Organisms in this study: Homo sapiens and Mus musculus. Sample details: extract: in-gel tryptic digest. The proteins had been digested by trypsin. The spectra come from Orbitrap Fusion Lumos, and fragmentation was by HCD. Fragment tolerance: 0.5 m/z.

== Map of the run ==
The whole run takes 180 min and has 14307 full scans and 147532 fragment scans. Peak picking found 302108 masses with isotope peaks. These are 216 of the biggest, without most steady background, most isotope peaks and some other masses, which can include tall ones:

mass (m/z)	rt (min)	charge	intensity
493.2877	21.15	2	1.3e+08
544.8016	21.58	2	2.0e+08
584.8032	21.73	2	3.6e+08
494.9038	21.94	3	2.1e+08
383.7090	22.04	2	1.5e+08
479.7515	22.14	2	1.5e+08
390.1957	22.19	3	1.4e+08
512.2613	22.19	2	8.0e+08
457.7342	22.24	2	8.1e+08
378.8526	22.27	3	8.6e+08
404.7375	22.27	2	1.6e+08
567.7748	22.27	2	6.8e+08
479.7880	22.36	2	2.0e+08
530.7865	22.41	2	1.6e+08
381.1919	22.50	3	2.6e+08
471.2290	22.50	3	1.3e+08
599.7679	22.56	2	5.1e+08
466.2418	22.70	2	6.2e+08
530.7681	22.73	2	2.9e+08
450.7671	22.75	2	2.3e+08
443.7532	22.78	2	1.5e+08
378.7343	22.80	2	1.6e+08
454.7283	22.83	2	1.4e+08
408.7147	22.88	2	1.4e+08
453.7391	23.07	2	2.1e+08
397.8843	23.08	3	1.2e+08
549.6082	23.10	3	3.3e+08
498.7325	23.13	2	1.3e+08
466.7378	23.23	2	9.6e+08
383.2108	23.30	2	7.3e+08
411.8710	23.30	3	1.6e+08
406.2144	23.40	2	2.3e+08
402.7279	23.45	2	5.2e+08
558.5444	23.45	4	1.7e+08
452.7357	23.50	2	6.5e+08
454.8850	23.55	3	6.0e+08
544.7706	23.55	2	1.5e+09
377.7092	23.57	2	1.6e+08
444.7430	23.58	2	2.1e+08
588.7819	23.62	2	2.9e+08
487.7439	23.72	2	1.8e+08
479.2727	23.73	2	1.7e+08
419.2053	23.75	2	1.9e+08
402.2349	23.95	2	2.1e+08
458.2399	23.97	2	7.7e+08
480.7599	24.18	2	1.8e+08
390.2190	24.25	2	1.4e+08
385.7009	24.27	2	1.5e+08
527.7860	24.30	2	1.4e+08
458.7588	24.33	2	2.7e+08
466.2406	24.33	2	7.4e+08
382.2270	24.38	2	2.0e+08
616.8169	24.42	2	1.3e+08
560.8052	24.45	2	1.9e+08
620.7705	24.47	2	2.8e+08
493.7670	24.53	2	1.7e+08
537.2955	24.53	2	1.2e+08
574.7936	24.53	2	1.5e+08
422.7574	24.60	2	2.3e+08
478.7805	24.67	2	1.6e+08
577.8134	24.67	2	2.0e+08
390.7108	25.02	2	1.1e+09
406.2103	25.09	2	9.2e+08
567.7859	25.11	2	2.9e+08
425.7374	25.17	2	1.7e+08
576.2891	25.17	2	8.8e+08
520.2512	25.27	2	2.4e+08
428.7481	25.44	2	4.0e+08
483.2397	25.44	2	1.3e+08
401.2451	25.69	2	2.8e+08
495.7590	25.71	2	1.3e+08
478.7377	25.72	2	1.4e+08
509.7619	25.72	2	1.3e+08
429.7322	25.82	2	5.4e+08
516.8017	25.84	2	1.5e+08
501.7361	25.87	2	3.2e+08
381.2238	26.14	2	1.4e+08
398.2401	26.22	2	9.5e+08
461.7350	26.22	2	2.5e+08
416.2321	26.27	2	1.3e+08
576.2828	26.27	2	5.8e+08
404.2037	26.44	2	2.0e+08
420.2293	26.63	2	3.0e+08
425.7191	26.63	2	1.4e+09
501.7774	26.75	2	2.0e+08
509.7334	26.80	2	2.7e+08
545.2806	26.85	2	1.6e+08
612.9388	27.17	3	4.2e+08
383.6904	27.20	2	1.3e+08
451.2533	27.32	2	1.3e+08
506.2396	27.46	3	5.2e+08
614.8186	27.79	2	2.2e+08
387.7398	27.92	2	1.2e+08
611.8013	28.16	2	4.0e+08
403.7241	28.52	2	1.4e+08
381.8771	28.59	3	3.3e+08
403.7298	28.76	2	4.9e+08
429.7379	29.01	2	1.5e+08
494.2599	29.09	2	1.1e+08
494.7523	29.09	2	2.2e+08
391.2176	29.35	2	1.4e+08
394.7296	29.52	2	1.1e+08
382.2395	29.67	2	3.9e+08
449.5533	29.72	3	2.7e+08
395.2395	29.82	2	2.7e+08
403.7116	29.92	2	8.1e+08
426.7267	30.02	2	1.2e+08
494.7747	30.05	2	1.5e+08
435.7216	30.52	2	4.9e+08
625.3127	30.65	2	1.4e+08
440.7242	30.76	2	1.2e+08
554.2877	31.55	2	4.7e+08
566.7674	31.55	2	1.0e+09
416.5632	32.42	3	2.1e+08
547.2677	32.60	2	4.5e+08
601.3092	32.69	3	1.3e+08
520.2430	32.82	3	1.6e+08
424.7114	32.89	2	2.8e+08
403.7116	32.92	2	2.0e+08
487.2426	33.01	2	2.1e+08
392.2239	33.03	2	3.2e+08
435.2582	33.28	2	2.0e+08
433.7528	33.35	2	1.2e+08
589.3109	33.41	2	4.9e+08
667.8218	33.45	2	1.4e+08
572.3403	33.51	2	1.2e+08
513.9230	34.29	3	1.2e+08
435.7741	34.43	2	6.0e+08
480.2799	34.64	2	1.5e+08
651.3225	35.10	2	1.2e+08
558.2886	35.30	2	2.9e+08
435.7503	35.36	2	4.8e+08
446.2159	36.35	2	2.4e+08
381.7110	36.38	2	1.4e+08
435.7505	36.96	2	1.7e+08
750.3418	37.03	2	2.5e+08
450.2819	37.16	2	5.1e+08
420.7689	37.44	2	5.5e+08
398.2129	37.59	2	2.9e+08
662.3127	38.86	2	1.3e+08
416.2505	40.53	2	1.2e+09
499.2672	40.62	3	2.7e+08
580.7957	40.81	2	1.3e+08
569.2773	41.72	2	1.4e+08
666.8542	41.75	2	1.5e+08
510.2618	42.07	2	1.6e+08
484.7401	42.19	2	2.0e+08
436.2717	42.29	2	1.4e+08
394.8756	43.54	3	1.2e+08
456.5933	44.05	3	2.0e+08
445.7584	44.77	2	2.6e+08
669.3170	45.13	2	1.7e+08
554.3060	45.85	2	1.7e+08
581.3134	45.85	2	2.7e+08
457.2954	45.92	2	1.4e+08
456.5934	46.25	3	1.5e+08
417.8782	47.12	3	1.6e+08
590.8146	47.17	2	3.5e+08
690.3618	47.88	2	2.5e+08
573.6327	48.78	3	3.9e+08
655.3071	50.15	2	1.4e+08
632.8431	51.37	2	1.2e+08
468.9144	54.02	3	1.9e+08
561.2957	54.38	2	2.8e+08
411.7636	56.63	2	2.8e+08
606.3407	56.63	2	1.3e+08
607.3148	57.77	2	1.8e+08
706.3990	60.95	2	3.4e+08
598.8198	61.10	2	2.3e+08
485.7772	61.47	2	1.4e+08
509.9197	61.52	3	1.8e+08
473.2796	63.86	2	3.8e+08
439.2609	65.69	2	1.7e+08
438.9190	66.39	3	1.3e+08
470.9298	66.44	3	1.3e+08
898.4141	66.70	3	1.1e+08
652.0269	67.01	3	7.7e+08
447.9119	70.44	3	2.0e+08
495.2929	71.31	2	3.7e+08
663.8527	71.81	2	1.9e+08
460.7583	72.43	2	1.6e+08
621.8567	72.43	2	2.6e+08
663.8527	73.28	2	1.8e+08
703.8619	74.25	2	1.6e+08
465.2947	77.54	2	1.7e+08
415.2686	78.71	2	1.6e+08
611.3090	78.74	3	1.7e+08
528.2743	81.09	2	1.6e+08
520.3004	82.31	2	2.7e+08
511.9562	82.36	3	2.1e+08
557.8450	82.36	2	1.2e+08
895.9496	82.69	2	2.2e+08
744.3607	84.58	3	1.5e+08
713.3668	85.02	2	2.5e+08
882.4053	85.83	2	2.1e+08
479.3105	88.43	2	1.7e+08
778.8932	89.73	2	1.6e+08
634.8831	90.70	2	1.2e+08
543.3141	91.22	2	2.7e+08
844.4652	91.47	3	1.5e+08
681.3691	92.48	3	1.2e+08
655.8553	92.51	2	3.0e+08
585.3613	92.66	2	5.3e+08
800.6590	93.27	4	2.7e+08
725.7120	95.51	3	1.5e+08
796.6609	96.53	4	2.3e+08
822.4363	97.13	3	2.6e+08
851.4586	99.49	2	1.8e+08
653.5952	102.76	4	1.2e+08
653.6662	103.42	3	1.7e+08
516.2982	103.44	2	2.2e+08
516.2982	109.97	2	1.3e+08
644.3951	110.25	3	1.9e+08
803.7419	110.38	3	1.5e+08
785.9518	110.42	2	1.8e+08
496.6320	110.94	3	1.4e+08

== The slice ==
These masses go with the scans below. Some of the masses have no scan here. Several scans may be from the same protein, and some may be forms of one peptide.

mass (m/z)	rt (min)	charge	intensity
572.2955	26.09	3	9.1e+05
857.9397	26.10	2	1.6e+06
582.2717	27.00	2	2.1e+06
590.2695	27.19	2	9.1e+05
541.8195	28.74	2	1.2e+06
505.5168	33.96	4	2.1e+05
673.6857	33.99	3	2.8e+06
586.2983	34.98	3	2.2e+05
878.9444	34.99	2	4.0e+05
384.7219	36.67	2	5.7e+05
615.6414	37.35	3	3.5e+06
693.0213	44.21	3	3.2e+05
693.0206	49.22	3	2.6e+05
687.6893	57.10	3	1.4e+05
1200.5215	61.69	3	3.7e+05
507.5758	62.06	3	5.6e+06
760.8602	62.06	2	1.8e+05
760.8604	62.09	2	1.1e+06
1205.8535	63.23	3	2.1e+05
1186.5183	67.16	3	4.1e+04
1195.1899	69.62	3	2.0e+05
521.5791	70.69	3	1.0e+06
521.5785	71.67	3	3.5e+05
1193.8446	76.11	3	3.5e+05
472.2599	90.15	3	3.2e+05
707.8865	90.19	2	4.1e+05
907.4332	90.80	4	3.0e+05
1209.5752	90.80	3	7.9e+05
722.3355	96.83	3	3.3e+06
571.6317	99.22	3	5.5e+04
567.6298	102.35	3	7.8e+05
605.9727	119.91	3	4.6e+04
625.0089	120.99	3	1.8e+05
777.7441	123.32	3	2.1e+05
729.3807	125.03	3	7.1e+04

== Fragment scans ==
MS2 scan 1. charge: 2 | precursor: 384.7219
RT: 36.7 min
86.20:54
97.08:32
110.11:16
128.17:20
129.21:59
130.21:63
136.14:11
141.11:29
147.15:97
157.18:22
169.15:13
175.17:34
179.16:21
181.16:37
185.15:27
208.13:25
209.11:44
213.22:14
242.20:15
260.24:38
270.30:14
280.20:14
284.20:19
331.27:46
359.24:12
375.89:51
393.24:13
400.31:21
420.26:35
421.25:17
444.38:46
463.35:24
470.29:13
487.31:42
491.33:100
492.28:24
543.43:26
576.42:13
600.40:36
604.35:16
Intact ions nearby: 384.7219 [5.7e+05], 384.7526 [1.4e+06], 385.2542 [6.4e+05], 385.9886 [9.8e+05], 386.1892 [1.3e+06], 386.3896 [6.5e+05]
Identified fragments: none made
Likeliest peptide: not identified

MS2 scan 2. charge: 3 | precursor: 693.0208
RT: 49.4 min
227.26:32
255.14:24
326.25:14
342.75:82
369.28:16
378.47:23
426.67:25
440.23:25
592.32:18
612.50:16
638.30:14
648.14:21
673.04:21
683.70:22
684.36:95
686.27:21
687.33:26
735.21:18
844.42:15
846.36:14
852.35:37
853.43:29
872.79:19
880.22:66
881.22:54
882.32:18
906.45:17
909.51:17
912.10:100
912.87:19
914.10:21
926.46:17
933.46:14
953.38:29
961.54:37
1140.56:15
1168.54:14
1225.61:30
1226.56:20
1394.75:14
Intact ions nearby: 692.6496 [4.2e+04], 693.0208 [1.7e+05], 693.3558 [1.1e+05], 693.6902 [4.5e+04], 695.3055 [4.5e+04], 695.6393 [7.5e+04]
Identified fragments: {"y3 +PPR": 369.28, "y4 +A": 440.23, "y6 +PM(ox)": 684.36, "y6++": 342.75, "y7++ +A": 378.47, "y8 +P": 852.35, "y8++": 426.67, "y9 +G": 909.51, "y18++": 912.10, "y19++ +V": 961.54, "b2 +(ac)-IV": 255.14, "b3 +A": 326.25, "b11": 1168.54, "b12 +G": 1225.61, "a2": 227.26, "b17-NH3++ or b17-H2O++": 846.36, "parent-H2O+++": 687.33, "b12 13C": 1226.56}
Likeliest peptide: (ac)-IVAERPGTNSTGPAPM(ox)APPR (40%)

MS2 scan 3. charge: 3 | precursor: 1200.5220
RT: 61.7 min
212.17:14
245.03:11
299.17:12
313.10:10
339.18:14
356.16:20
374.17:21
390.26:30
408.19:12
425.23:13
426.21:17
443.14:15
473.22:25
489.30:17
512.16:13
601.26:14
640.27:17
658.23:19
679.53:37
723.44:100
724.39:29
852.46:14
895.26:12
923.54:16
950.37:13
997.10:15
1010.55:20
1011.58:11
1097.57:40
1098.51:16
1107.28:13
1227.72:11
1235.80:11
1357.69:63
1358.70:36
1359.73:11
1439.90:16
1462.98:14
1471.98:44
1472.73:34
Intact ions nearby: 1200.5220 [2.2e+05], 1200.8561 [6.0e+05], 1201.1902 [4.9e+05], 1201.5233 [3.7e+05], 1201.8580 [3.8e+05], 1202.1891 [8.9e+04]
Identified fragments: {"y4": 390.26, "y5 +V": 489.30, "y7 +PH": 723.44, "y8 +E": 852.46, "y9 +A": 923.54, "y10 +S": 1010.55, "y11 +S": 1097.57, "y13 +PY": 1357.69, "y13++": 679.53, "y14 +D": 1472.73, "y18++": 895.26, "y20++ +GF": 997.10, "y22++ +GY": 1107.28, "y24++ +QE": 1235.80, "y28++": 1471.98, "b2 +(+26)-QG": 212.17, "b3 +S": 299.17, "b4 +G": 356.16, "b5 +S": 443.14, "b7 +SQ": 658.23, "b4-NH3": 339.18, "b5-H2O": 425.23, "b5-NH3": 426.21, "b6-H2O": 512.16, "b7-H2O": 640.27, "y7 13C": 724.39, "y10 13C": 1011.58, "y11 13C": 1098.51, "y13 13C": 1358.70}
Likeliest peptide: (+26)-QGSGSSQPM(ox)EVQEGYGFGSGDDPYSSAEPHVSGVK (90%)

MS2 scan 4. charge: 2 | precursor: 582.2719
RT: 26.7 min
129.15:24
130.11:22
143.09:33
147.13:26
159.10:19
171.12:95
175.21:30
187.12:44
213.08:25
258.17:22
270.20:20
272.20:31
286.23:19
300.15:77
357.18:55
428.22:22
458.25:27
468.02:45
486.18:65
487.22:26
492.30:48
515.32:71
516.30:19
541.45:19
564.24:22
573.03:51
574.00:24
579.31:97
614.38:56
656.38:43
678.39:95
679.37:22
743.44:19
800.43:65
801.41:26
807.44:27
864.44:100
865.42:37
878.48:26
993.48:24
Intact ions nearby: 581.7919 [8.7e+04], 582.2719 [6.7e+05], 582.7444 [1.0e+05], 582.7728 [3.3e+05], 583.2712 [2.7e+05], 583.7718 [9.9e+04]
Identified fragments: {"y1 +R": 175.21, "y4 +GLM(ox)": 492.30, "y5 +S": 579.31, "y6 +V": 678.39, "y7 +E": 807.44, "y8 +G": 864.44, "y9 +E": 993.48, "b2 +(+26)-SG": 171.12, "b3 +E": 300.15, "b4 +G": 357.18, "b5 +E": 486.18, "a2": 143.09, "a3": 272.20, "a5": 458.25, "parent-H2O++": 573.03, "b5 13C": 487.22, "y6 13C": 679.37, "y8 13C": 865.42}
Likeliest peptide: (+26)-SGEGEVSGLM(ox)R (85%)

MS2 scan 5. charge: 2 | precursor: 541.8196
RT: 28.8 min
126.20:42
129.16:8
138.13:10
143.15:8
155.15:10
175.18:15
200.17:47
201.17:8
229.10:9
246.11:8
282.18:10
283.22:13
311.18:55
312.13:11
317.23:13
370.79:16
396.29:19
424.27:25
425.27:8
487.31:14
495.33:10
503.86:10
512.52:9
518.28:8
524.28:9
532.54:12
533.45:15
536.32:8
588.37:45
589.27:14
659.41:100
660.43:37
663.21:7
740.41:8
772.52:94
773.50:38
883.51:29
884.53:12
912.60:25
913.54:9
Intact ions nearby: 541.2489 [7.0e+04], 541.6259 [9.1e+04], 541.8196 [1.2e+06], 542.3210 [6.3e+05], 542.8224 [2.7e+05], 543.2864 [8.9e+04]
Identified fragments: {"y5": 588.37, "y6 +A": 659.41, "y7 +L": 772.52, "b1 +(+26)-Q": 155.15, "b2 +R": 311.18, "b3 +L": 424.27, "b4 +A": 495.33, "y1-H2O": 129.16, "y2-H2O": 200.17, "a2": 283.22, "a3": 396.29, "b3 13C": 425.27, "y5 13C": 589.27, "y6 13C": 660.43, "y7 13C": 773.50}
Likeliest peptide: (+26)-QRLAELQAK (85%)

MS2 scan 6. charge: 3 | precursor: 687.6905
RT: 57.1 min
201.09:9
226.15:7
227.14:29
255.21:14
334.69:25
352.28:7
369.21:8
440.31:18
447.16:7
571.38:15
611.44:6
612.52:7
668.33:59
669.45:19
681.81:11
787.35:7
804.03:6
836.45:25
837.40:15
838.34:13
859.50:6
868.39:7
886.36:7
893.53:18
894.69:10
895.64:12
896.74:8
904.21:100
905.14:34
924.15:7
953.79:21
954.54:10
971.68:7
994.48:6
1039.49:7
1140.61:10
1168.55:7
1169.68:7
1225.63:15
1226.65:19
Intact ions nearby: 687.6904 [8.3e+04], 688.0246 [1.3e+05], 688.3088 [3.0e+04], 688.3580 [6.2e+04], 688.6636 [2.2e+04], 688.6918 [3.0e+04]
Identified fragments: {"y3 +PPR": 369.21, "y4 +A": 440.31, "y5 +M": 571.38, "y6 +P": 668.33, "y6++": 334.69, "y8 +PA": 836.45, "y9 +G": 893.53, "y9++": 447.16, "y10 +T": 994.48, "y16++": 804.03, "y17++ +E": 868.39, "y18++ +A": 904.21, "y19++ +V": 953.79, "b2 +(ac)-IV": 255.21, "b5 +AER": 611.44, "b11": 1168.55, "b12 +G": 1225.63, "b18++": 895.64, "y3-NH3": 352.28, "y17-H2O++": 859.50, "a2": 227.14, "a11": 1140.61, "parent-H2O+++": 681.81, "y6 13C": 669.45, "y8 13C": 837.40, "y9 13C": 894.69}
Likeliest peptide: (ac)-IVAERPGTNSTGPAPMAPPR (80%)

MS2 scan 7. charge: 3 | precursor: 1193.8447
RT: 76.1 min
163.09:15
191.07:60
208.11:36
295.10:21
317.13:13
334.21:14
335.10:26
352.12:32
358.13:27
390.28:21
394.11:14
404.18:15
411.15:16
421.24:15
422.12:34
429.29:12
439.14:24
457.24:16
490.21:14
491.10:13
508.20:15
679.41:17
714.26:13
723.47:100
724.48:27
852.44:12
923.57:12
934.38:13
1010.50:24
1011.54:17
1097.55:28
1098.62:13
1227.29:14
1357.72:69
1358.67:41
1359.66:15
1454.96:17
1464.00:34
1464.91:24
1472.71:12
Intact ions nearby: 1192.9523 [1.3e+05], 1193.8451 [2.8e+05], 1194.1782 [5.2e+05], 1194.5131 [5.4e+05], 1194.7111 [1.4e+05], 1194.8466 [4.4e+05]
Identified fragments: none made
Likeliest peptide: unidentified

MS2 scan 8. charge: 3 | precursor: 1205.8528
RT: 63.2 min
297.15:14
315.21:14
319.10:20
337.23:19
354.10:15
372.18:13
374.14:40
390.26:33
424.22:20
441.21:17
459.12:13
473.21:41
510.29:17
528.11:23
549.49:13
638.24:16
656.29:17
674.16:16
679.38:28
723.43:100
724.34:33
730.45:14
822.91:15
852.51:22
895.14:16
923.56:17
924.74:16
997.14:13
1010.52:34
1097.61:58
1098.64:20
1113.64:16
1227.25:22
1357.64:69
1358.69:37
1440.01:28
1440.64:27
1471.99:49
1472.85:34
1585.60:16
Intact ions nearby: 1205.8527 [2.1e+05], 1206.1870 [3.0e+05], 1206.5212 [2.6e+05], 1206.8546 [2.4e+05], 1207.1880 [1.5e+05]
Identified fragments: {"y4": 390.26, "y7 +PHV": 723.43, "y8 +E": 852.51, "y9 +A": 923.56, "y10 +S": 1010.52, "y11 +S": 1097.61, "y11++": 549.49, "y13 +PY": 1357.64, "y13++": 679.38, "y16++ +GDD": 822.91, "y18++ +GS": 895.14, "y20++ +GF": 997.14, "y28++": 1471.99, "b3 +(ac)-QGS": 315.21, "b4 +G": 372.18, "b5 +S": 459.12, "b7 +SQ": 674.16, "b3-H2O": 297.15, "b4-H2O": 354.10, "b5-H2O": 441.21, "b7-H2O": 656.29, "y7 13C": 724.34, "y11 13C": 1098.64, "y13 13C": 1358.69}
Likeliest peptide: (ac)-QGSGSSQPM(ox)EVQEGYGFGSGDDPYSSAEPHVSGVK (40%)

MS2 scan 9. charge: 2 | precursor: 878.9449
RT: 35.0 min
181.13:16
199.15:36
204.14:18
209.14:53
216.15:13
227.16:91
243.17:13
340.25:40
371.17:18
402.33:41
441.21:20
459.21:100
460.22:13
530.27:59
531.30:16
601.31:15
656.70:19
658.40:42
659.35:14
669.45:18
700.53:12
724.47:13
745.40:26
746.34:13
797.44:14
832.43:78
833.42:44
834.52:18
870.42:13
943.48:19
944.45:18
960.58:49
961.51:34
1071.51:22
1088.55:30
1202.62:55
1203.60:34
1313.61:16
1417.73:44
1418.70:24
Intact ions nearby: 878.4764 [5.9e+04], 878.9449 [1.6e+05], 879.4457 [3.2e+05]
Identified fragments: {"y2 +GK": 204.14, "y4 +PT": 402.33, "y5 +G": 459.21, "y6 +A": 530.27, "y7 +A": 601.31, "y8 +G": 658.40, "y9 +S": 745.40, "y10 +S": 832.43, "y11 +Q": 960.58, "y12 +Q": 1088.55, "y13 +N": 1202.62, "y15 +SQ": 1417.73, "b2 +(ac)-LA": 227.16, "b3 +L": 340.25, "b6 +SQN": 669.45, "b7 +Q": 797.44, "y5-H2O": 441.21, "y11-NH3": 943.48, "y12-NH3": 1071.51, "y14-NH3": 1313.61, "y15-H2O++": 700.53, "b2-H2O": 209.14, "a2": 199.15, "y5 13C": 460.22, "y6 13C": 531.30, "y8 13C": 659.35, "y9 13C": 746.34, "y10 13C": 833.42, "y11 13C": 961.51, "y13 13C": 1203.60, "y15 13C": 1418.70}
Likeliest peptide: (ac)-LALSQNQQSSGAAGPTGK (80%)

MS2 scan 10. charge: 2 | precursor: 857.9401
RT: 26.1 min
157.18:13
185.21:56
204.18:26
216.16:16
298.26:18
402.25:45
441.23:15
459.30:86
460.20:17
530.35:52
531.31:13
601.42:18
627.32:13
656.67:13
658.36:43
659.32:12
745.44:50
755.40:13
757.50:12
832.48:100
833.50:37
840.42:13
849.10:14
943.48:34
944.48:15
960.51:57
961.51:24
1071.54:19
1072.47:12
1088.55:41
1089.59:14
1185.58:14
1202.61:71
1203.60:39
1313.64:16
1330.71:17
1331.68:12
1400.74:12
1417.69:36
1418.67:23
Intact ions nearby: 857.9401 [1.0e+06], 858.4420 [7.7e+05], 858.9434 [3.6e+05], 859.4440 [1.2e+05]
Identified fragments: {"y2 +GK": 204.18, "y4 +PT": 402.25, "y5 +G": 459.30, "y6 +A": 530.35, "y7 +A": 601.42, "y8 +G": 658.36, "y9 +S": 745.44, "y10 +S": 832.48, "y11 +Q": 960.51, "y12 +Q": 1088.55, "y13 +N": 1202.61, "y14 +Q": 1330.71, "y15 +S": 1417.69, "b2 +LA": 185.21, "b3 +L": 298.26, "b6 +SQN": 627.32, "b7 +Q": 755.40, "b12": 1185.58, "b14 +AG": 1313.64, "y5-H2O": 441.23, "y11-NH3": 943.48, "y12-NH3": 1071.54, "y15-NH3": 1400.74, "a2": 157.18, "parent-H2O++": 849.10, "y5 13C": 460.20, "y6 13C": 531.31, "y8 13C": 659.32, "y10 13C": 833.50, "y11-NH3 13C": 944.48, "y11 13C": 961.51, "y12-NH3 13C": 1072.47, "y12 13C": 1089.59, "y13 13C": 1203.60, "y14 13C": 1331.68, "y15 13C": 1418.67}
Likeliest peptide: LALSQNQQSSGAAGPTGK (99%)

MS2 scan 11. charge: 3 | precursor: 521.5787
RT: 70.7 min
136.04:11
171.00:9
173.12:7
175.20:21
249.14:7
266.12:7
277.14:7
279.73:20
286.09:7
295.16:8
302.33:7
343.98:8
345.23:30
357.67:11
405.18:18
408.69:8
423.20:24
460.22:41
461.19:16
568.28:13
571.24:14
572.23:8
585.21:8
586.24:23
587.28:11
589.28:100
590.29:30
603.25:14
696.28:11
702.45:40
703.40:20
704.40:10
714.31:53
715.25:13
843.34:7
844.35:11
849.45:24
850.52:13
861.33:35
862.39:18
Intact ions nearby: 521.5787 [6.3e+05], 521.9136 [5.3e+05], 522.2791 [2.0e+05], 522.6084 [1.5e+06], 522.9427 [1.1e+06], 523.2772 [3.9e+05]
Identified fragments: {"y1 +R": 175.20, "y3 +AV": 345.23, "y3++": 173.12, "y4 +D": 460.22, "y5 +E": 589.28, "y6 +L": 702.45, "y7 +F": 849.45, "b3 +(ac)-DHQ": 423.20, "b4 +Y": 586.24, "b5 +Q": 714.31, "b5++": 357.67, "b6 +F": 861.33, "b2-H2O": 277.14, "b3-H2O": 405.18, "b4-H2O": 568.28, "b5-H2O": 696.28, "b6-H2O": 843.34, "b6-NH3": 844.35, "y5-H2O or y9++": 571.24, "immonium Y": 136.04, "y4 13C": 461.19, "b4 13C": 587.28, "y5 13C": 590.29, "b5 13C": 715.25, "y7 13C": 850.52, "b6 13C": 862.39}
Likeliest peptide: (ac)-DHQYQFLEDAVR (85%)

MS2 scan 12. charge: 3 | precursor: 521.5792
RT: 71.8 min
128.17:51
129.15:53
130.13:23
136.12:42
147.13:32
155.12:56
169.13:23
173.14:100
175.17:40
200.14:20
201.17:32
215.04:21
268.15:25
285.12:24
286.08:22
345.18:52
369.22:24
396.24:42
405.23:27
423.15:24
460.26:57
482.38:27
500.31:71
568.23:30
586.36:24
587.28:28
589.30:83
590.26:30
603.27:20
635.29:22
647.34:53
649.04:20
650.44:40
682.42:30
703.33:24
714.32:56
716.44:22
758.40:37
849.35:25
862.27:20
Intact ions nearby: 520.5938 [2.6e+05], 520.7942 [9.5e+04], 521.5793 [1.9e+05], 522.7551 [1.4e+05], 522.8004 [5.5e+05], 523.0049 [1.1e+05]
The same precursor as scan 11. Recurring here: scan 11's b4, b5, y1, y3, y3++, y4, y5 and y7.
Identified fragments: {"y1 +R": 175.17, "y3 +AV": 345.18, "y3++": 173.14, "y4 +D": 460.26, "y5 +E": 589.30, "y7 +FL": 849.35, "y10++ +QYQ": 635.29, "y11++ +H": 703.33, "b3 +(ac)-DHQ": 423.15, "b4 +Y": 586.36, "b5 +Q": 714.32, "b3-H2O": 405.23, "b4-H2O": 568.23, "immonium Y": 136.12, "y5 13C": 590.26}
Likeliest peptide: (ac)-DHQYQFLEDAVR (80%)

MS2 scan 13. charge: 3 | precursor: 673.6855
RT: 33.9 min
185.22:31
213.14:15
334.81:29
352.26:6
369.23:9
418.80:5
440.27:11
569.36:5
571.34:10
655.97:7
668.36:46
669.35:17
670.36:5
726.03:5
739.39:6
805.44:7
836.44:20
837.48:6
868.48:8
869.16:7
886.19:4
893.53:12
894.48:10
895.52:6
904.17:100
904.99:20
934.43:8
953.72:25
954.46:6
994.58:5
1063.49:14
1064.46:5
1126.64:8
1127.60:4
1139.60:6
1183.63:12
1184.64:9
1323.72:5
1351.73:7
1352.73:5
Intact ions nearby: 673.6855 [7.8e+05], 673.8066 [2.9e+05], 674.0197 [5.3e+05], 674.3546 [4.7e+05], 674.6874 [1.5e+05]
Identified fragments: {"y3 +PPR": 369.23, "y4 +A": 440.27, "y5 +M": 571.34, "y6 +P": 668.36, "y6++": 334.81, "y7 +A": 739.39, "y8 +P": 836.44, "y8++": 418.80, "y9 +G": 893.53, "y10 +T": 994.58, "y15++": 726.03, "y17++ +ER": 868.48, "y18++ +A": 904.17, "y19++ +V": 953.72, "b2 +IV": 213.14, "b5 +AER": 569.36, "b11": 1126.64, "b12 +G": 1183.63, "b14 +PA": 1351.73, "y3-NH3": 352.26, "y11-H2O": 1063.49, "a2": 185.22, "y6 13C": 669.35, "y8 13C": 837.48, "y11-H2O 13C": 1064.46, "b11 13C": 1127.60, "b12 13C": 1184.64, "b14 13C": 1352.73}
Likeliest peptide: IVAERPGTNSTGPAPMAPPR (99%)

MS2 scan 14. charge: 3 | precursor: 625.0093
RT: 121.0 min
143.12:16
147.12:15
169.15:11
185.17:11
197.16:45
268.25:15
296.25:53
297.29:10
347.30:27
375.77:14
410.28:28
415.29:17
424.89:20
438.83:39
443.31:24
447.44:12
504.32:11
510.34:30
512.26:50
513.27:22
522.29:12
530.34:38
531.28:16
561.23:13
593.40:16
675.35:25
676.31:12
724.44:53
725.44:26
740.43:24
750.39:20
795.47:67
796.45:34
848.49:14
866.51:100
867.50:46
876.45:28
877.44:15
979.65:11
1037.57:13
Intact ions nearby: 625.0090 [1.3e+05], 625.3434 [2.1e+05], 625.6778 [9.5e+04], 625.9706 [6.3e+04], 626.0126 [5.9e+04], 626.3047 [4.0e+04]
Identified fragments: {"y1 +K": 147.12, "y3 +SL": 347.30, "y4 +Y": 510.34, "y6 +TL": 724.44, "y7 +A": 795.47, "y8 +A": 866.51, "y9 +L": 979.65, "b2 +(+26)-IG": 197.16, "b3 +V": 296.25, "b4 +F": 443.31, "b5 +S": 530.34, "b7 +YG": 750.39, "b7++": 375.77, "b10++ +SGL": 504.32, "y8-H2O": 848.49, "b5-H2O": 512.26, "b6-H2O": 675.35, "b9-H2O": 876.45, "b9-H2O++": 438.83, "a2": 169.15, "a3": 268.25, "a4": 415.29, "b5-H2O 13C": 513.27, "b5 13C": 531.28, "b6-H2O 13C": 676.31, "y6 13C": 725.44, "y7 13C": 796.45, "b9-H2O 13C": 877.44}
Likeliest peptide: (+26)-IGVFSYGSGLAATLYSLK (90%)

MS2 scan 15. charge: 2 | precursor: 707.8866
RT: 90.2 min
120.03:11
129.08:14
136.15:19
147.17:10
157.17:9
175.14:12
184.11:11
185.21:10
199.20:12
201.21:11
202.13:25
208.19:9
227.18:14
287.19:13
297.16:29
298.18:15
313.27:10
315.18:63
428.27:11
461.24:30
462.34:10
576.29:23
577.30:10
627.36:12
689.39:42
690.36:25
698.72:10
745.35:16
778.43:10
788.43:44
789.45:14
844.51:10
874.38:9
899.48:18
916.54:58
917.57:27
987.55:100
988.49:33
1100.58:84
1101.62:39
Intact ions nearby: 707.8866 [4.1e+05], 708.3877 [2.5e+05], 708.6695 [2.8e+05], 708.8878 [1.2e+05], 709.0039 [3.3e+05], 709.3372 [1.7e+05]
Identified fragments: {"y1 +R": 175.14, "y4 +QSA": 461.24, "y5 +D": 576.29, "y6 +L": 689.39, "y7 +V": 788.43, "y8 +Q": 916.54, "y9 +A": 987.55, "y10 +L": 1100.58, "b2 +NS": 202.13, "b3 +I": 315.18, "b4 +L": 428.27, "b6 +AQ": 627.36, "y1-H2O": 157.17, "y8-NH3": 899.48, "b2-H2O": 184.11, "b3-H2O": 297.16, "a3": 287.19, "parent-H2O++": 698.72, "y4 13C": 462.34, "y5 13C": 577.30, "y6 13C": 690.36, "y7 13C": 789.45, "y8 13C": 917.57, "y9 13C": 988.49, "y10 13C": 1101.62}
Likeliest peptide: NSILAQVLDQSAR (99%)

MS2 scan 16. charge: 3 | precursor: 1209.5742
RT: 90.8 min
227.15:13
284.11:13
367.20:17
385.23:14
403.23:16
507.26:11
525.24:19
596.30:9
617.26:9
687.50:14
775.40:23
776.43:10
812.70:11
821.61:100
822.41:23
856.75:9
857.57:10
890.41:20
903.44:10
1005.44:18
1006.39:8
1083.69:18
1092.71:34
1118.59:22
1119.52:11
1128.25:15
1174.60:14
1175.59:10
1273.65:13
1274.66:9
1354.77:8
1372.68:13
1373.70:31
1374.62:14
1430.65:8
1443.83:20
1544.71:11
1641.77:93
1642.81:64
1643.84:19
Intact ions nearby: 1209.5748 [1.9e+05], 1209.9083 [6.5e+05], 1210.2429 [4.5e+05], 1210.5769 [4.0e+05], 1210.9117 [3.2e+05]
Identified fragments: {"y2 +C(nem)R": 403.23, "y4 +TI": 617.26, "y6 +SA": 775.40, "y7 +D": 890.41, "y8 +D": 1005.44, "y9 +L": 1118.59, "y12 +PGT": 1373.70, "y12++": 687.50, "y13 +G": 1430.65, "y15 +GG": 1544.71, "y16 +P": 1641.77, "y16++": 821.61, "y22++": 1092.71, "y23++ +A": 1128.25, "b13": 1174.60, "b14 +V": 1273.65, "b15 +V": 1372.68, "b16 +A": 1443.83, "y2-H2O": 385.23, "y22-H2O++": 1083.69, "b15-H2O": 1354.77, "y6 13C": 776.43, "y8 13C": 1006.39, "y9 13C": 1119.52, "b13 13C": 1175.59, "b14 13C": 1274.66, "y12 13C": 1374.62, "y16 13C": 1642.81}
Likeliest peptide: LASPSGSTSSGLEVVAPEGTSAPGGGPGTLDDSATIC(nem)R (90%)

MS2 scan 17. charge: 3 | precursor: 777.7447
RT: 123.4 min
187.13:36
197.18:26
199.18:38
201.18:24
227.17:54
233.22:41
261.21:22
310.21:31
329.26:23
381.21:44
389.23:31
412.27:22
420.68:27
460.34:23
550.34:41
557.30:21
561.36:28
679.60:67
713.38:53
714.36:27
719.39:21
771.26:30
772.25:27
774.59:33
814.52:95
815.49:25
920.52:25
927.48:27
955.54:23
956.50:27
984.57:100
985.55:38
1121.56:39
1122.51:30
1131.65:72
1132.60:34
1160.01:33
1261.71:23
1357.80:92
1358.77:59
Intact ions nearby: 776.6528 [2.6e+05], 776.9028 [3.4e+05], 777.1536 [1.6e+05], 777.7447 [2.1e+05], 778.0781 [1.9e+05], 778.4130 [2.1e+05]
Identified fragments: {"y4": 550.34, "y5 +Y": 713.38, "y6 +T": 814.52, "y7 +L": 927.48, "y8 +G": 984.57, "y9 +F": 1131.65, "y11 +PE": 1357.80, "y11++": 679.60, "b2 +FI": 261.21, "b3 +Q": 389.23, "b4 +A": 460.34, "y9-H2O++": 557.30, "b8-H2O": 956.50, "a2": 233.22, "y5 13C": 714.36, "y6 13C": 815.49, "y8 13C": 985.55, "y9 13C": 1132.60, "y11 13C": 1358.77}
Likeliest peptide: FIQAWQSLPEFGLTYYLVR (99%)

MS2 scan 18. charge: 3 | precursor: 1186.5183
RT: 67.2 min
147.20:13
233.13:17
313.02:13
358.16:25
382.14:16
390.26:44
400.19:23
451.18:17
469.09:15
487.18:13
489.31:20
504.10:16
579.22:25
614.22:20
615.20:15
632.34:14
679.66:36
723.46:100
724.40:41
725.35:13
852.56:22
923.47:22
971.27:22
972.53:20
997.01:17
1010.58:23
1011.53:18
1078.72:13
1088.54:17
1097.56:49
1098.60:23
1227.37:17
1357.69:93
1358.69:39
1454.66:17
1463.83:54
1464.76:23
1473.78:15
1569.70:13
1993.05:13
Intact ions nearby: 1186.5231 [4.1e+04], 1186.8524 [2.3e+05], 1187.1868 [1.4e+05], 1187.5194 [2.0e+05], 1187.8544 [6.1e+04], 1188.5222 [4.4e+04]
Relative to scan 3, the neutral mass is about 42.01 Da lighter. Shared peaks include scan 3's y7, y8, y9, y10, y11, y13, y13++ and y20++.
Identified fragments: {"y1 +K": 147.20, "y4 +SGV": 390.26, "y5 +V": 489.31, "y7 +PH": 723.46, "y8 +E": 852.56, "y9 +A": 923.47, "y10 +S": 1010.58, "y11 +S": 1097.56, "y13 +PY": 1357.69, "y13++": 679.66, "y20": 1993.05, "y20++": 997.01, "y21++ +Y": 1078.72, "y28++": 1463.83, "b6": 504.10, "b7 +Q": 632.34, "b11": 1088.54, "y15-H2O": 1569.70, "b5-NH3": 400.19, "b6-NH3": 487.18, "b7-H2O": 614.22, "y14-H2O or y28-H2O++": 1454.66, "y7 13C": 724.40, "y10 13C": 1011.53, "y11 13C": 1098.60, "y13 13C": 1358.69}
Likeliest peptide: QGSGSSQPMEVQEGYGFGSGDDPYSSAEPHVSGVK (90%)

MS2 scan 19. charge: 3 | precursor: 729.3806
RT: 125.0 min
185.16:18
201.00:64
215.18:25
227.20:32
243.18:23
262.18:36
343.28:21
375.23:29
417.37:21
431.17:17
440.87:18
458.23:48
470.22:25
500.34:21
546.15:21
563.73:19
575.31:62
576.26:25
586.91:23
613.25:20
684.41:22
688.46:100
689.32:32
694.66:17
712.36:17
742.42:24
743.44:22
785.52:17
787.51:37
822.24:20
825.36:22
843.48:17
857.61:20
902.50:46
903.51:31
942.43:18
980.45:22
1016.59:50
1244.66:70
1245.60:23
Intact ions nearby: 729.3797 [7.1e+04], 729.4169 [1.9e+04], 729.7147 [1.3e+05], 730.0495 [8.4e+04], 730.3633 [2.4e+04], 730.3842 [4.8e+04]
Identified fragments: {"y2 +DK": 262.18, "y3 +L": 375.23, "y5 +SL": 575.31, "y6 +L": 688.46, "y7 +V": 787.51, "y8 +D": 902.50, "y9 +N": 1016.59, "y10 +C(nem)": 1244.66, "b2 +IE": 243.18, "b4 +KE": 500.34, "b5 +L": 613.25, "b6 +E": 742.42, "b7 +T": 843.48, "b8 +V": 942.43, "a2": 215.18, "a3": 343.28, "y5 13C": 576.26, "y6 13C": 689.32, "y8 13C": 903.51, "y10 13C": 1245.60}
Likeliest peptide: IEKELETVC(nem)NDVLSLLDK (99%)

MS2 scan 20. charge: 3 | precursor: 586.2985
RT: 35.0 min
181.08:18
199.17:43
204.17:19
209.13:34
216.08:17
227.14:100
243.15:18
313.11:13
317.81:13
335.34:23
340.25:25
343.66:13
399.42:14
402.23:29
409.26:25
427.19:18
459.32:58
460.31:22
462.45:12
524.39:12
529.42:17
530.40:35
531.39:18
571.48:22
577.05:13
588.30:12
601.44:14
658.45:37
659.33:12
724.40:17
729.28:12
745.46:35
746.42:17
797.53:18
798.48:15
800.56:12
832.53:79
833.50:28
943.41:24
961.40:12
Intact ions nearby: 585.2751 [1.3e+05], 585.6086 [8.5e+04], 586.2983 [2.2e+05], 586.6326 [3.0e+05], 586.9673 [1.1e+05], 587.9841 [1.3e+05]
Relative to scan 10, this peptide measures about 42.01 Da heavier. The peaks in common include scan 10's y2, y4, y5, y6, y7, y8, y9 and y10. Shifted by that mass: that scan's b2 to 227.14, b3 to 340.25, b7 to 797.53.
Identified fragments: {"y2 +GK": 204.17, "y4 +PT": 402.23, "y5 +G": 459.32, "y6 +A": 530.40, "y7 +A": 601.44, "y8 +G": 658.45, "y9 +S": 745.46, "y10 +S": 832.53, "b2 +(ac)-LA": 227.14, "b3 +L": 340.25, "b4 +S": 427.19, "b7 +QNQ": 797.53, "b2-H2O": 209.13, "b4-H2O": 409.26, "a2": 199.17, "a4 or b7++": 399.42, "y5 13C": 460.31, "y8 13C": 659.33, "y9 13C": 746.42, "y10 13C": 833.50}
Likeliest peptide: (ac)-LALSQNQQSSGAAGPTGK (85%)

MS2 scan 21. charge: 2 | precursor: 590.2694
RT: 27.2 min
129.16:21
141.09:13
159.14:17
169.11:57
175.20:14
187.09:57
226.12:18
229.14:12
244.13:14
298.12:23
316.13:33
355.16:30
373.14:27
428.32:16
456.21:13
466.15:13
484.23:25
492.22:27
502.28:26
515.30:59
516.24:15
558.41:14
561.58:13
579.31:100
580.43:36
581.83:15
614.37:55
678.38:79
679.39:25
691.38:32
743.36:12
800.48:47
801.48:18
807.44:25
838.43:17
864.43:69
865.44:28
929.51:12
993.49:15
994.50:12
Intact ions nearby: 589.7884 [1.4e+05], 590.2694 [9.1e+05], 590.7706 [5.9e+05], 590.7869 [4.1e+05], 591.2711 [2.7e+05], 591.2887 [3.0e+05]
Compared with scan 4, this peptide measures about 16.00 Da heavier. The peaks in common include that scan's y1, y4, y5, y6, y7, y8 and y9. Moved by the same mass: that scan's b2 to 187.09, b3 to 316.13, b4 to 373.14, b5 to 502.28.
Identified fragments: {"y1 +R": 175.20, "y4 +GLM(ox)": 492.22, "y5 +S": 579.31, "y6 +V": 678.38, "y7 +E": 807.44, "y8 +G": 864.43, "y9 +E": 993.49, "b2 +(ac)-SG": 187.09, "b3 +E": 316.13, "b4 +G": 373.14, "b5 +E": 502.28, "b2-H2O": 169.11, "b3-H2O": 298.12, "b4-H2O": 355.16, "b5-H2O": 484.23, "a2": 159.14, "y5 13C": 580.43, "y6 13C": 679.39, "y8 13C": 865.44, "y9 13C": 994.50}
Likeliest peptide: (ac)-SGEGEVSGLM(ox)R (75%)

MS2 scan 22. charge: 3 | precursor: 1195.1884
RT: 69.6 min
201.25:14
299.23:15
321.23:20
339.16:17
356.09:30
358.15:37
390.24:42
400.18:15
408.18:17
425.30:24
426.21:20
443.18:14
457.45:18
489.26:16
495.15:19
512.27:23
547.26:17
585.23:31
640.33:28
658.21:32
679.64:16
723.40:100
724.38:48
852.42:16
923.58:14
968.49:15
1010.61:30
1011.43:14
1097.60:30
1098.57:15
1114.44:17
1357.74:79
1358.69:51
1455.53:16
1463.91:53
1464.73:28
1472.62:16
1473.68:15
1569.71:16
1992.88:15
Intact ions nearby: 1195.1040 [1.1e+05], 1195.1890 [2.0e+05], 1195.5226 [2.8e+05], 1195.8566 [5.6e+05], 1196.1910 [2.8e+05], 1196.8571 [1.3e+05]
Identified fragments: {"y4": 390.24, "y5 +V": 489.26, "y7 +PH": 723.40, "y8 +E": 852.42, "y9 +A": 923.58, "y10 +S": 1010.61, "y11 +S": 1097.60, "y13 +PY": 1357.74, "y13++": 679.64, "y14 +D": 1472.62, "y19++": 968.49, "y20 +G": 1992.88, "y28++": 1463.91, "b3 +(+26)-QGS": 299.23, "b4 +G": 356.09, "b5 +S": 443.18, "b7 +SQ": 658.21, "b11": 1114.44, "y15-H2O": 1569.71, "b4-NH3": 339.16, "b5-H2O": 425.30, "b6-H2O": 512.27, "b7-H2O or y19-H2O+++": 640.33, "y14-NH3 or y28-NH3++": 1455.53, "y7 13C": 724.38, "y10 13C": 1011.43, "y11 13C": 1098.57, "y13 13C": 1358.69, "y14 13C": 1473.68}
Likeliest peptide: (+26)-QGSGSSQPMEVQEGYGFGSGDDPYSSAEPHVSGVK (40%)

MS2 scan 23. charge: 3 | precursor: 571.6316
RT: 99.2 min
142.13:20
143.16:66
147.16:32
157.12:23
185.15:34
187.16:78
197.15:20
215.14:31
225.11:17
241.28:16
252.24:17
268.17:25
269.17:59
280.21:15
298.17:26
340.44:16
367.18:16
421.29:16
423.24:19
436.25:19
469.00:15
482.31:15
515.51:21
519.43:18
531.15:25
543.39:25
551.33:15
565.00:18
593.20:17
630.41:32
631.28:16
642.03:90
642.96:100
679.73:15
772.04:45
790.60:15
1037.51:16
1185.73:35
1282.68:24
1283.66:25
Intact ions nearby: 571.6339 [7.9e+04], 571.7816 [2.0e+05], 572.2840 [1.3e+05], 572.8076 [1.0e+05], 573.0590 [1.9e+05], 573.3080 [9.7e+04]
Identified fragments: {"y1 +K": 147.16, "y6": 790.60, "y10++": 630.41, "y11++ +V": 679.73, "y13++ +PS": 772.04, "b3 +GLP": 268.17, "b5-H2O": 436.25, "a2": 143.16}
Likeliest peptide: GLPSVHAFNTFFFTK (65%)

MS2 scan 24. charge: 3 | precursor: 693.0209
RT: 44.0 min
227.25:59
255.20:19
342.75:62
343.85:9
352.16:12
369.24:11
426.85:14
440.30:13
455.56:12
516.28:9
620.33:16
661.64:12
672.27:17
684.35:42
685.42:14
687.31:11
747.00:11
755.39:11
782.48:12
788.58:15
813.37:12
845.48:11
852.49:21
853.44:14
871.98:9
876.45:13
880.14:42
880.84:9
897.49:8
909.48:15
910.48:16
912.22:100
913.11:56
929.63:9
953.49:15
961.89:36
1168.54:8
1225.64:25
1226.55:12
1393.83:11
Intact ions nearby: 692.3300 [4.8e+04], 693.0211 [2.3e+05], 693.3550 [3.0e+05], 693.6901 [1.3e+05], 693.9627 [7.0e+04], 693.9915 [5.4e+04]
Identified fragments: {"y3 +PPR": 369.24, "y4 +A": 440.30, "y6 +PM(ox)": 684.35, "y6++": 342.75, "y7 +A": 755.39, "y8 +P": 852.49, "y8++": 426.85, "y9 +G": 909.48, "y17++": 876.45, "y18++ +A": 912.22, "y19++ +V": 961.89, "b2 +(ac)-IV": 255.20, "b11": 1168.54, "b12 +G": 1225.64, "b14 +PA": 1393.83, "y3-NH3": 352.16, "a2": 227.25, "parent-H2O+++": 687.31, "y8 13C": 853.44, "b12 13C": 1226.55}
Likeliest peptide: (ac)-IVAERPGTNSTGPAPM(ox)APPR (85%)

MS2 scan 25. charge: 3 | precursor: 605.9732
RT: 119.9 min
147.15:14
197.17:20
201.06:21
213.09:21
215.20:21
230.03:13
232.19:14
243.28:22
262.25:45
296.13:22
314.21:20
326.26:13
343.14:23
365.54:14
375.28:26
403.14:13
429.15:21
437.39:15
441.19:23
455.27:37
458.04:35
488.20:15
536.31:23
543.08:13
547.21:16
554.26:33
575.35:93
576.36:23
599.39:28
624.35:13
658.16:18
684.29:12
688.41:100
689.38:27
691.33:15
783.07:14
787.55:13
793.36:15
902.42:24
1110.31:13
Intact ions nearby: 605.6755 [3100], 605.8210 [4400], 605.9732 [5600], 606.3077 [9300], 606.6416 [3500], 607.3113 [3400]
Relative to scan 19, the neutral mass is about 370.22 Da lighter. Recurring here: that scan's y2, y3, y5, y6 and y8. Moved by the same mass: that scan's b5 to 243.28 (b2 here).
Identified fragments: {"y1 +K": 147.15, "y2 +D": 262.25, "y3 +L": 375.28, "y4 +L": 488.20, "y5 +S": 575.35, "y6 +L": 688.41, "y8 +DV": 902.42, "b2 +EL": 243.28, "b7++": 458.04, "b4-H2O": 455.27, "b5-H2O": 554.26, "a2": 215.20, "y7 or y13++": 787.55, "y5 13C": 576.36, "y6 13C": 689.38}
Likeliest peptide: ELETVC(nem)NDVLSLLDK (99%)

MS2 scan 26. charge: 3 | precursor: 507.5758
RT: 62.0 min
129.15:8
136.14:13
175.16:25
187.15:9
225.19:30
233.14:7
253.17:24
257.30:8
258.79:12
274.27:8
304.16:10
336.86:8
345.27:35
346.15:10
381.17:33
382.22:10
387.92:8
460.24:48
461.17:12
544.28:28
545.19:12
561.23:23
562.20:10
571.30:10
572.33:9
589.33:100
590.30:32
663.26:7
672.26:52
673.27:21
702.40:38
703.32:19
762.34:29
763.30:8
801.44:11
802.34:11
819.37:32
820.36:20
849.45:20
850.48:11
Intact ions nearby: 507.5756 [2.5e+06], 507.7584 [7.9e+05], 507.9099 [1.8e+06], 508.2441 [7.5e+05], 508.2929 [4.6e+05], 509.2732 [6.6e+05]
Against scan 11, this peptide measures about 42.01 Da lighter. The peaks in common include that scan's y1, y3, y4, y5, y6 and y7. Moved by the same mass, divided by the ion's charge: scan 11's b3 to 381.17, b4 to 544.28, b5 to 672.26, b5++ to 336.86, b6 to 819.37.
Identified fragments: {"y1 +R": 175.16, "y2 +V": 274.27, "y3 +A": 345.27, "y4 +D": 460.24, "y5 +E": 589.33, "y6 +L": 702.40, "y7 +F": 849.45, "b2 +DH": 253.17, "b3 +Q": 381.17, "b4 +Y": 544.28, "b5 +Q": 672.26, "b5++": 336.86, "b6 +F": 819.37, "y2-NH3": 257.30, "a2": 225.19, "immonium Y": 136.14, "b3 13C": 382.22, "y4 13C": 461.17, "b4 13C": 545.19, "y5 13C": 590.30, "b5 13C": 673.27, "b6 13C": 820.36, "y7 13C": 850.48}
Likeliest peptide: DHQYQFLEDAVR (99%)

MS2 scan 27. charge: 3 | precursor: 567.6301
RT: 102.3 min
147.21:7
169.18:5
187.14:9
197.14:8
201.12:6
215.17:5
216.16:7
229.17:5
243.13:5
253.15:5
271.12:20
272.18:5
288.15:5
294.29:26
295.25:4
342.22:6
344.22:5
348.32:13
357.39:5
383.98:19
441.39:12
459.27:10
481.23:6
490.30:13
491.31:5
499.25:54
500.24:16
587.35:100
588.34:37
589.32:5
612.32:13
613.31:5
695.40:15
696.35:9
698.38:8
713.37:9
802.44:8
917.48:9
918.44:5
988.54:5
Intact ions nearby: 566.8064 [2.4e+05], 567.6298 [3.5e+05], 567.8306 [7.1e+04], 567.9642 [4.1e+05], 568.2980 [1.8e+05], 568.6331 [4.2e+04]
Identified fragments: {"y1 +K": 147.21, "y3++ +VF": 197.14, "y4 +P": 490.30, "y5 +P": 587.35, "y7 +SQ": 802.44, "y8 +D": 917.48, "y8++": 459.27, "y9 +A": 988.54, "b2 +(ac)-LD": 271.12, "b4 +LD": 499.25, "b5 +L": 612.32, "b6 +T": 713.37, "y6-NH3": 698.38, "b2-H2O": 253.15, "b4-H2O": 481.23, "b7-H2O++": 383.98, "b8-H2O++": 441.39, "a2": 243.13, "y2 or y5++": 294.29, "b6-H2O or b13-H2O++": 695.40, "y4 13C": 491.31, "b4 13C": 500.24, "y5 13C": 588.34, "b5 13C": 613.31, "y8 13C": 918.44}
Likeliest peptide: (ac)-LDLDLTADSQPPVFK (85%)

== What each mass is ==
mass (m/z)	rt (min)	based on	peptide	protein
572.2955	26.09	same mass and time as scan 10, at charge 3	LALSQNQQSSGAAGPTGK	LUC7L3
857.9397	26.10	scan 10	LALSQNQQSSGAAGPTGK	LUC7L3
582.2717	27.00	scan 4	(+26)-SGEGEVSGLM(ox)R	TRIM28
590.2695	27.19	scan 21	(ac)-SGEGEVSGLM(ox)R (uncertain)	TRIM28, if the peptide is right
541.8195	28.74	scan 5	(+26)-QRLAELQAK	PDCD5
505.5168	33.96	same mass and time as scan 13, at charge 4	IVAERPGTNSTGPAPMAPPR	TRIM28
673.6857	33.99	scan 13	IVAERPGTNSTGPAPMAPPR	TRIM28
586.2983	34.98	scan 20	(ac)-LALSQNQQSSGAAGPTGK	LUC7L3
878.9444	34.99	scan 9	(ac)-LALSQNQQSSGAAGPTGK (uncertain)	LUC7L3, if the peptide is right
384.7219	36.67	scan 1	unknown	-
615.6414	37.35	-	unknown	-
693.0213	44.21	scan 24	(ac)-IVAERPGTNSTGPAPM(ox)APPR	TRIM28
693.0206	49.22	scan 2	(ac)-IVAERPGTNSTGPAPM(ox)APPR (only a guess)	TRIM28, if the peptide is right
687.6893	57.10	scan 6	(ac)-IVAERPGTNSTGPAPMAPPR (uncertain)	TRIM28, if the peptide is right
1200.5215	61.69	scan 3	(+26)-QGSGSSQPM(ox)EVQEGYGFGSGDDPYSSAEPHVSGVK	TRIM28
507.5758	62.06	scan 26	DHQYQFLEDAVR	TRIM28
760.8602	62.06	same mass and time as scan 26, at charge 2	DHQYQFLEDAVR	TRIM28
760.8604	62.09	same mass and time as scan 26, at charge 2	DHQYQFLEDAVR	TRIM28
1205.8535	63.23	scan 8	(ac)-QGSGSSQPM(ox)EVQEGYGFGSGDDPYSSAEPHVSGVK (only a guess)	TRIM28, if the peptide is right
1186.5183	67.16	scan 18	QGSGSSQPMEVQEGYGFGSGDDPYSSAEPHVSGVK	TRIM28
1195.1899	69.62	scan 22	(+26)-QGSGSSQPMEVQEGYGFGSGDDPYSSAEPHVSGVK (only a guess)	TRIM28, if the peptide is right
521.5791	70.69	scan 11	(ac)-DHQYQFLEDAVR	TRIM28
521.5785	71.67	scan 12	(ac)-DHQYQFLEDAVR (uncertain)	TRIM28, if the peptide is right
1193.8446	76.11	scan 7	unknown	-
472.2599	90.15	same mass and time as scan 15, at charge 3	NSILAQVLDQSAR	PDCD5
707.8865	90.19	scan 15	NSILAQVLDQSAR	PDCD5
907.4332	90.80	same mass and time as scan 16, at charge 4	LASPSGSTSSGLEVVAPEGTSAPGGGPGTLDDSATIC(nem)R	TRIM28
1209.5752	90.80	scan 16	LASPSGSTSSGLEVVAPEGTSAPGGGPGTLDDSATIC(nem)R	TRIM28
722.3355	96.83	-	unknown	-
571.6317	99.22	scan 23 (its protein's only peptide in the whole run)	GLPSVHAFNTFFFTK (uncertain)	SENP1, if the peptide is right (rests on one peptide)
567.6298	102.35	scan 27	(ac)-LDLDLTADSQPPVFK	TRIM28
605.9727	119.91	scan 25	ELETVC(nem)NDVLSLLDK	YWHAH
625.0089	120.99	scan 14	(+26)-IGVFSYGSGLAATLYSLK	HMGCS1
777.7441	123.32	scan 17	FIQAWQSLPEFGLTYYLVR	FERMT1
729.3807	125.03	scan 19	IEKELETVC(nem)NDVLSLLDK	YWHAH

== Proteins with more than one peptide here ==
- Scans 3, 4, 11, 13, 16, 18, 24, 26 and 27: 6 peptides of Transcription intermediary factor 1-beta (TRIM28, Q13263, Homo sapiens). These scans cover residues 239-250, 408-427, 435-469, 473-483, 493-507 and 592-629 of its 835 residues. Scans 2, 6, 8, 12, 21 and 22 may belong here too.
- Scans 5 and 15: 2 peptides of Programmed cell death protein 5 (PDCD5, O14737, Homo sapiens). These scans cover residues 12-20 and 41-53 of its 125 residues.
- Scans 19 and 25: 2 peptides of 14-3-3 protein eta (YWHAH, Q04917, Homo sapiens). These scans cover residues 89-106 of its 246 residues.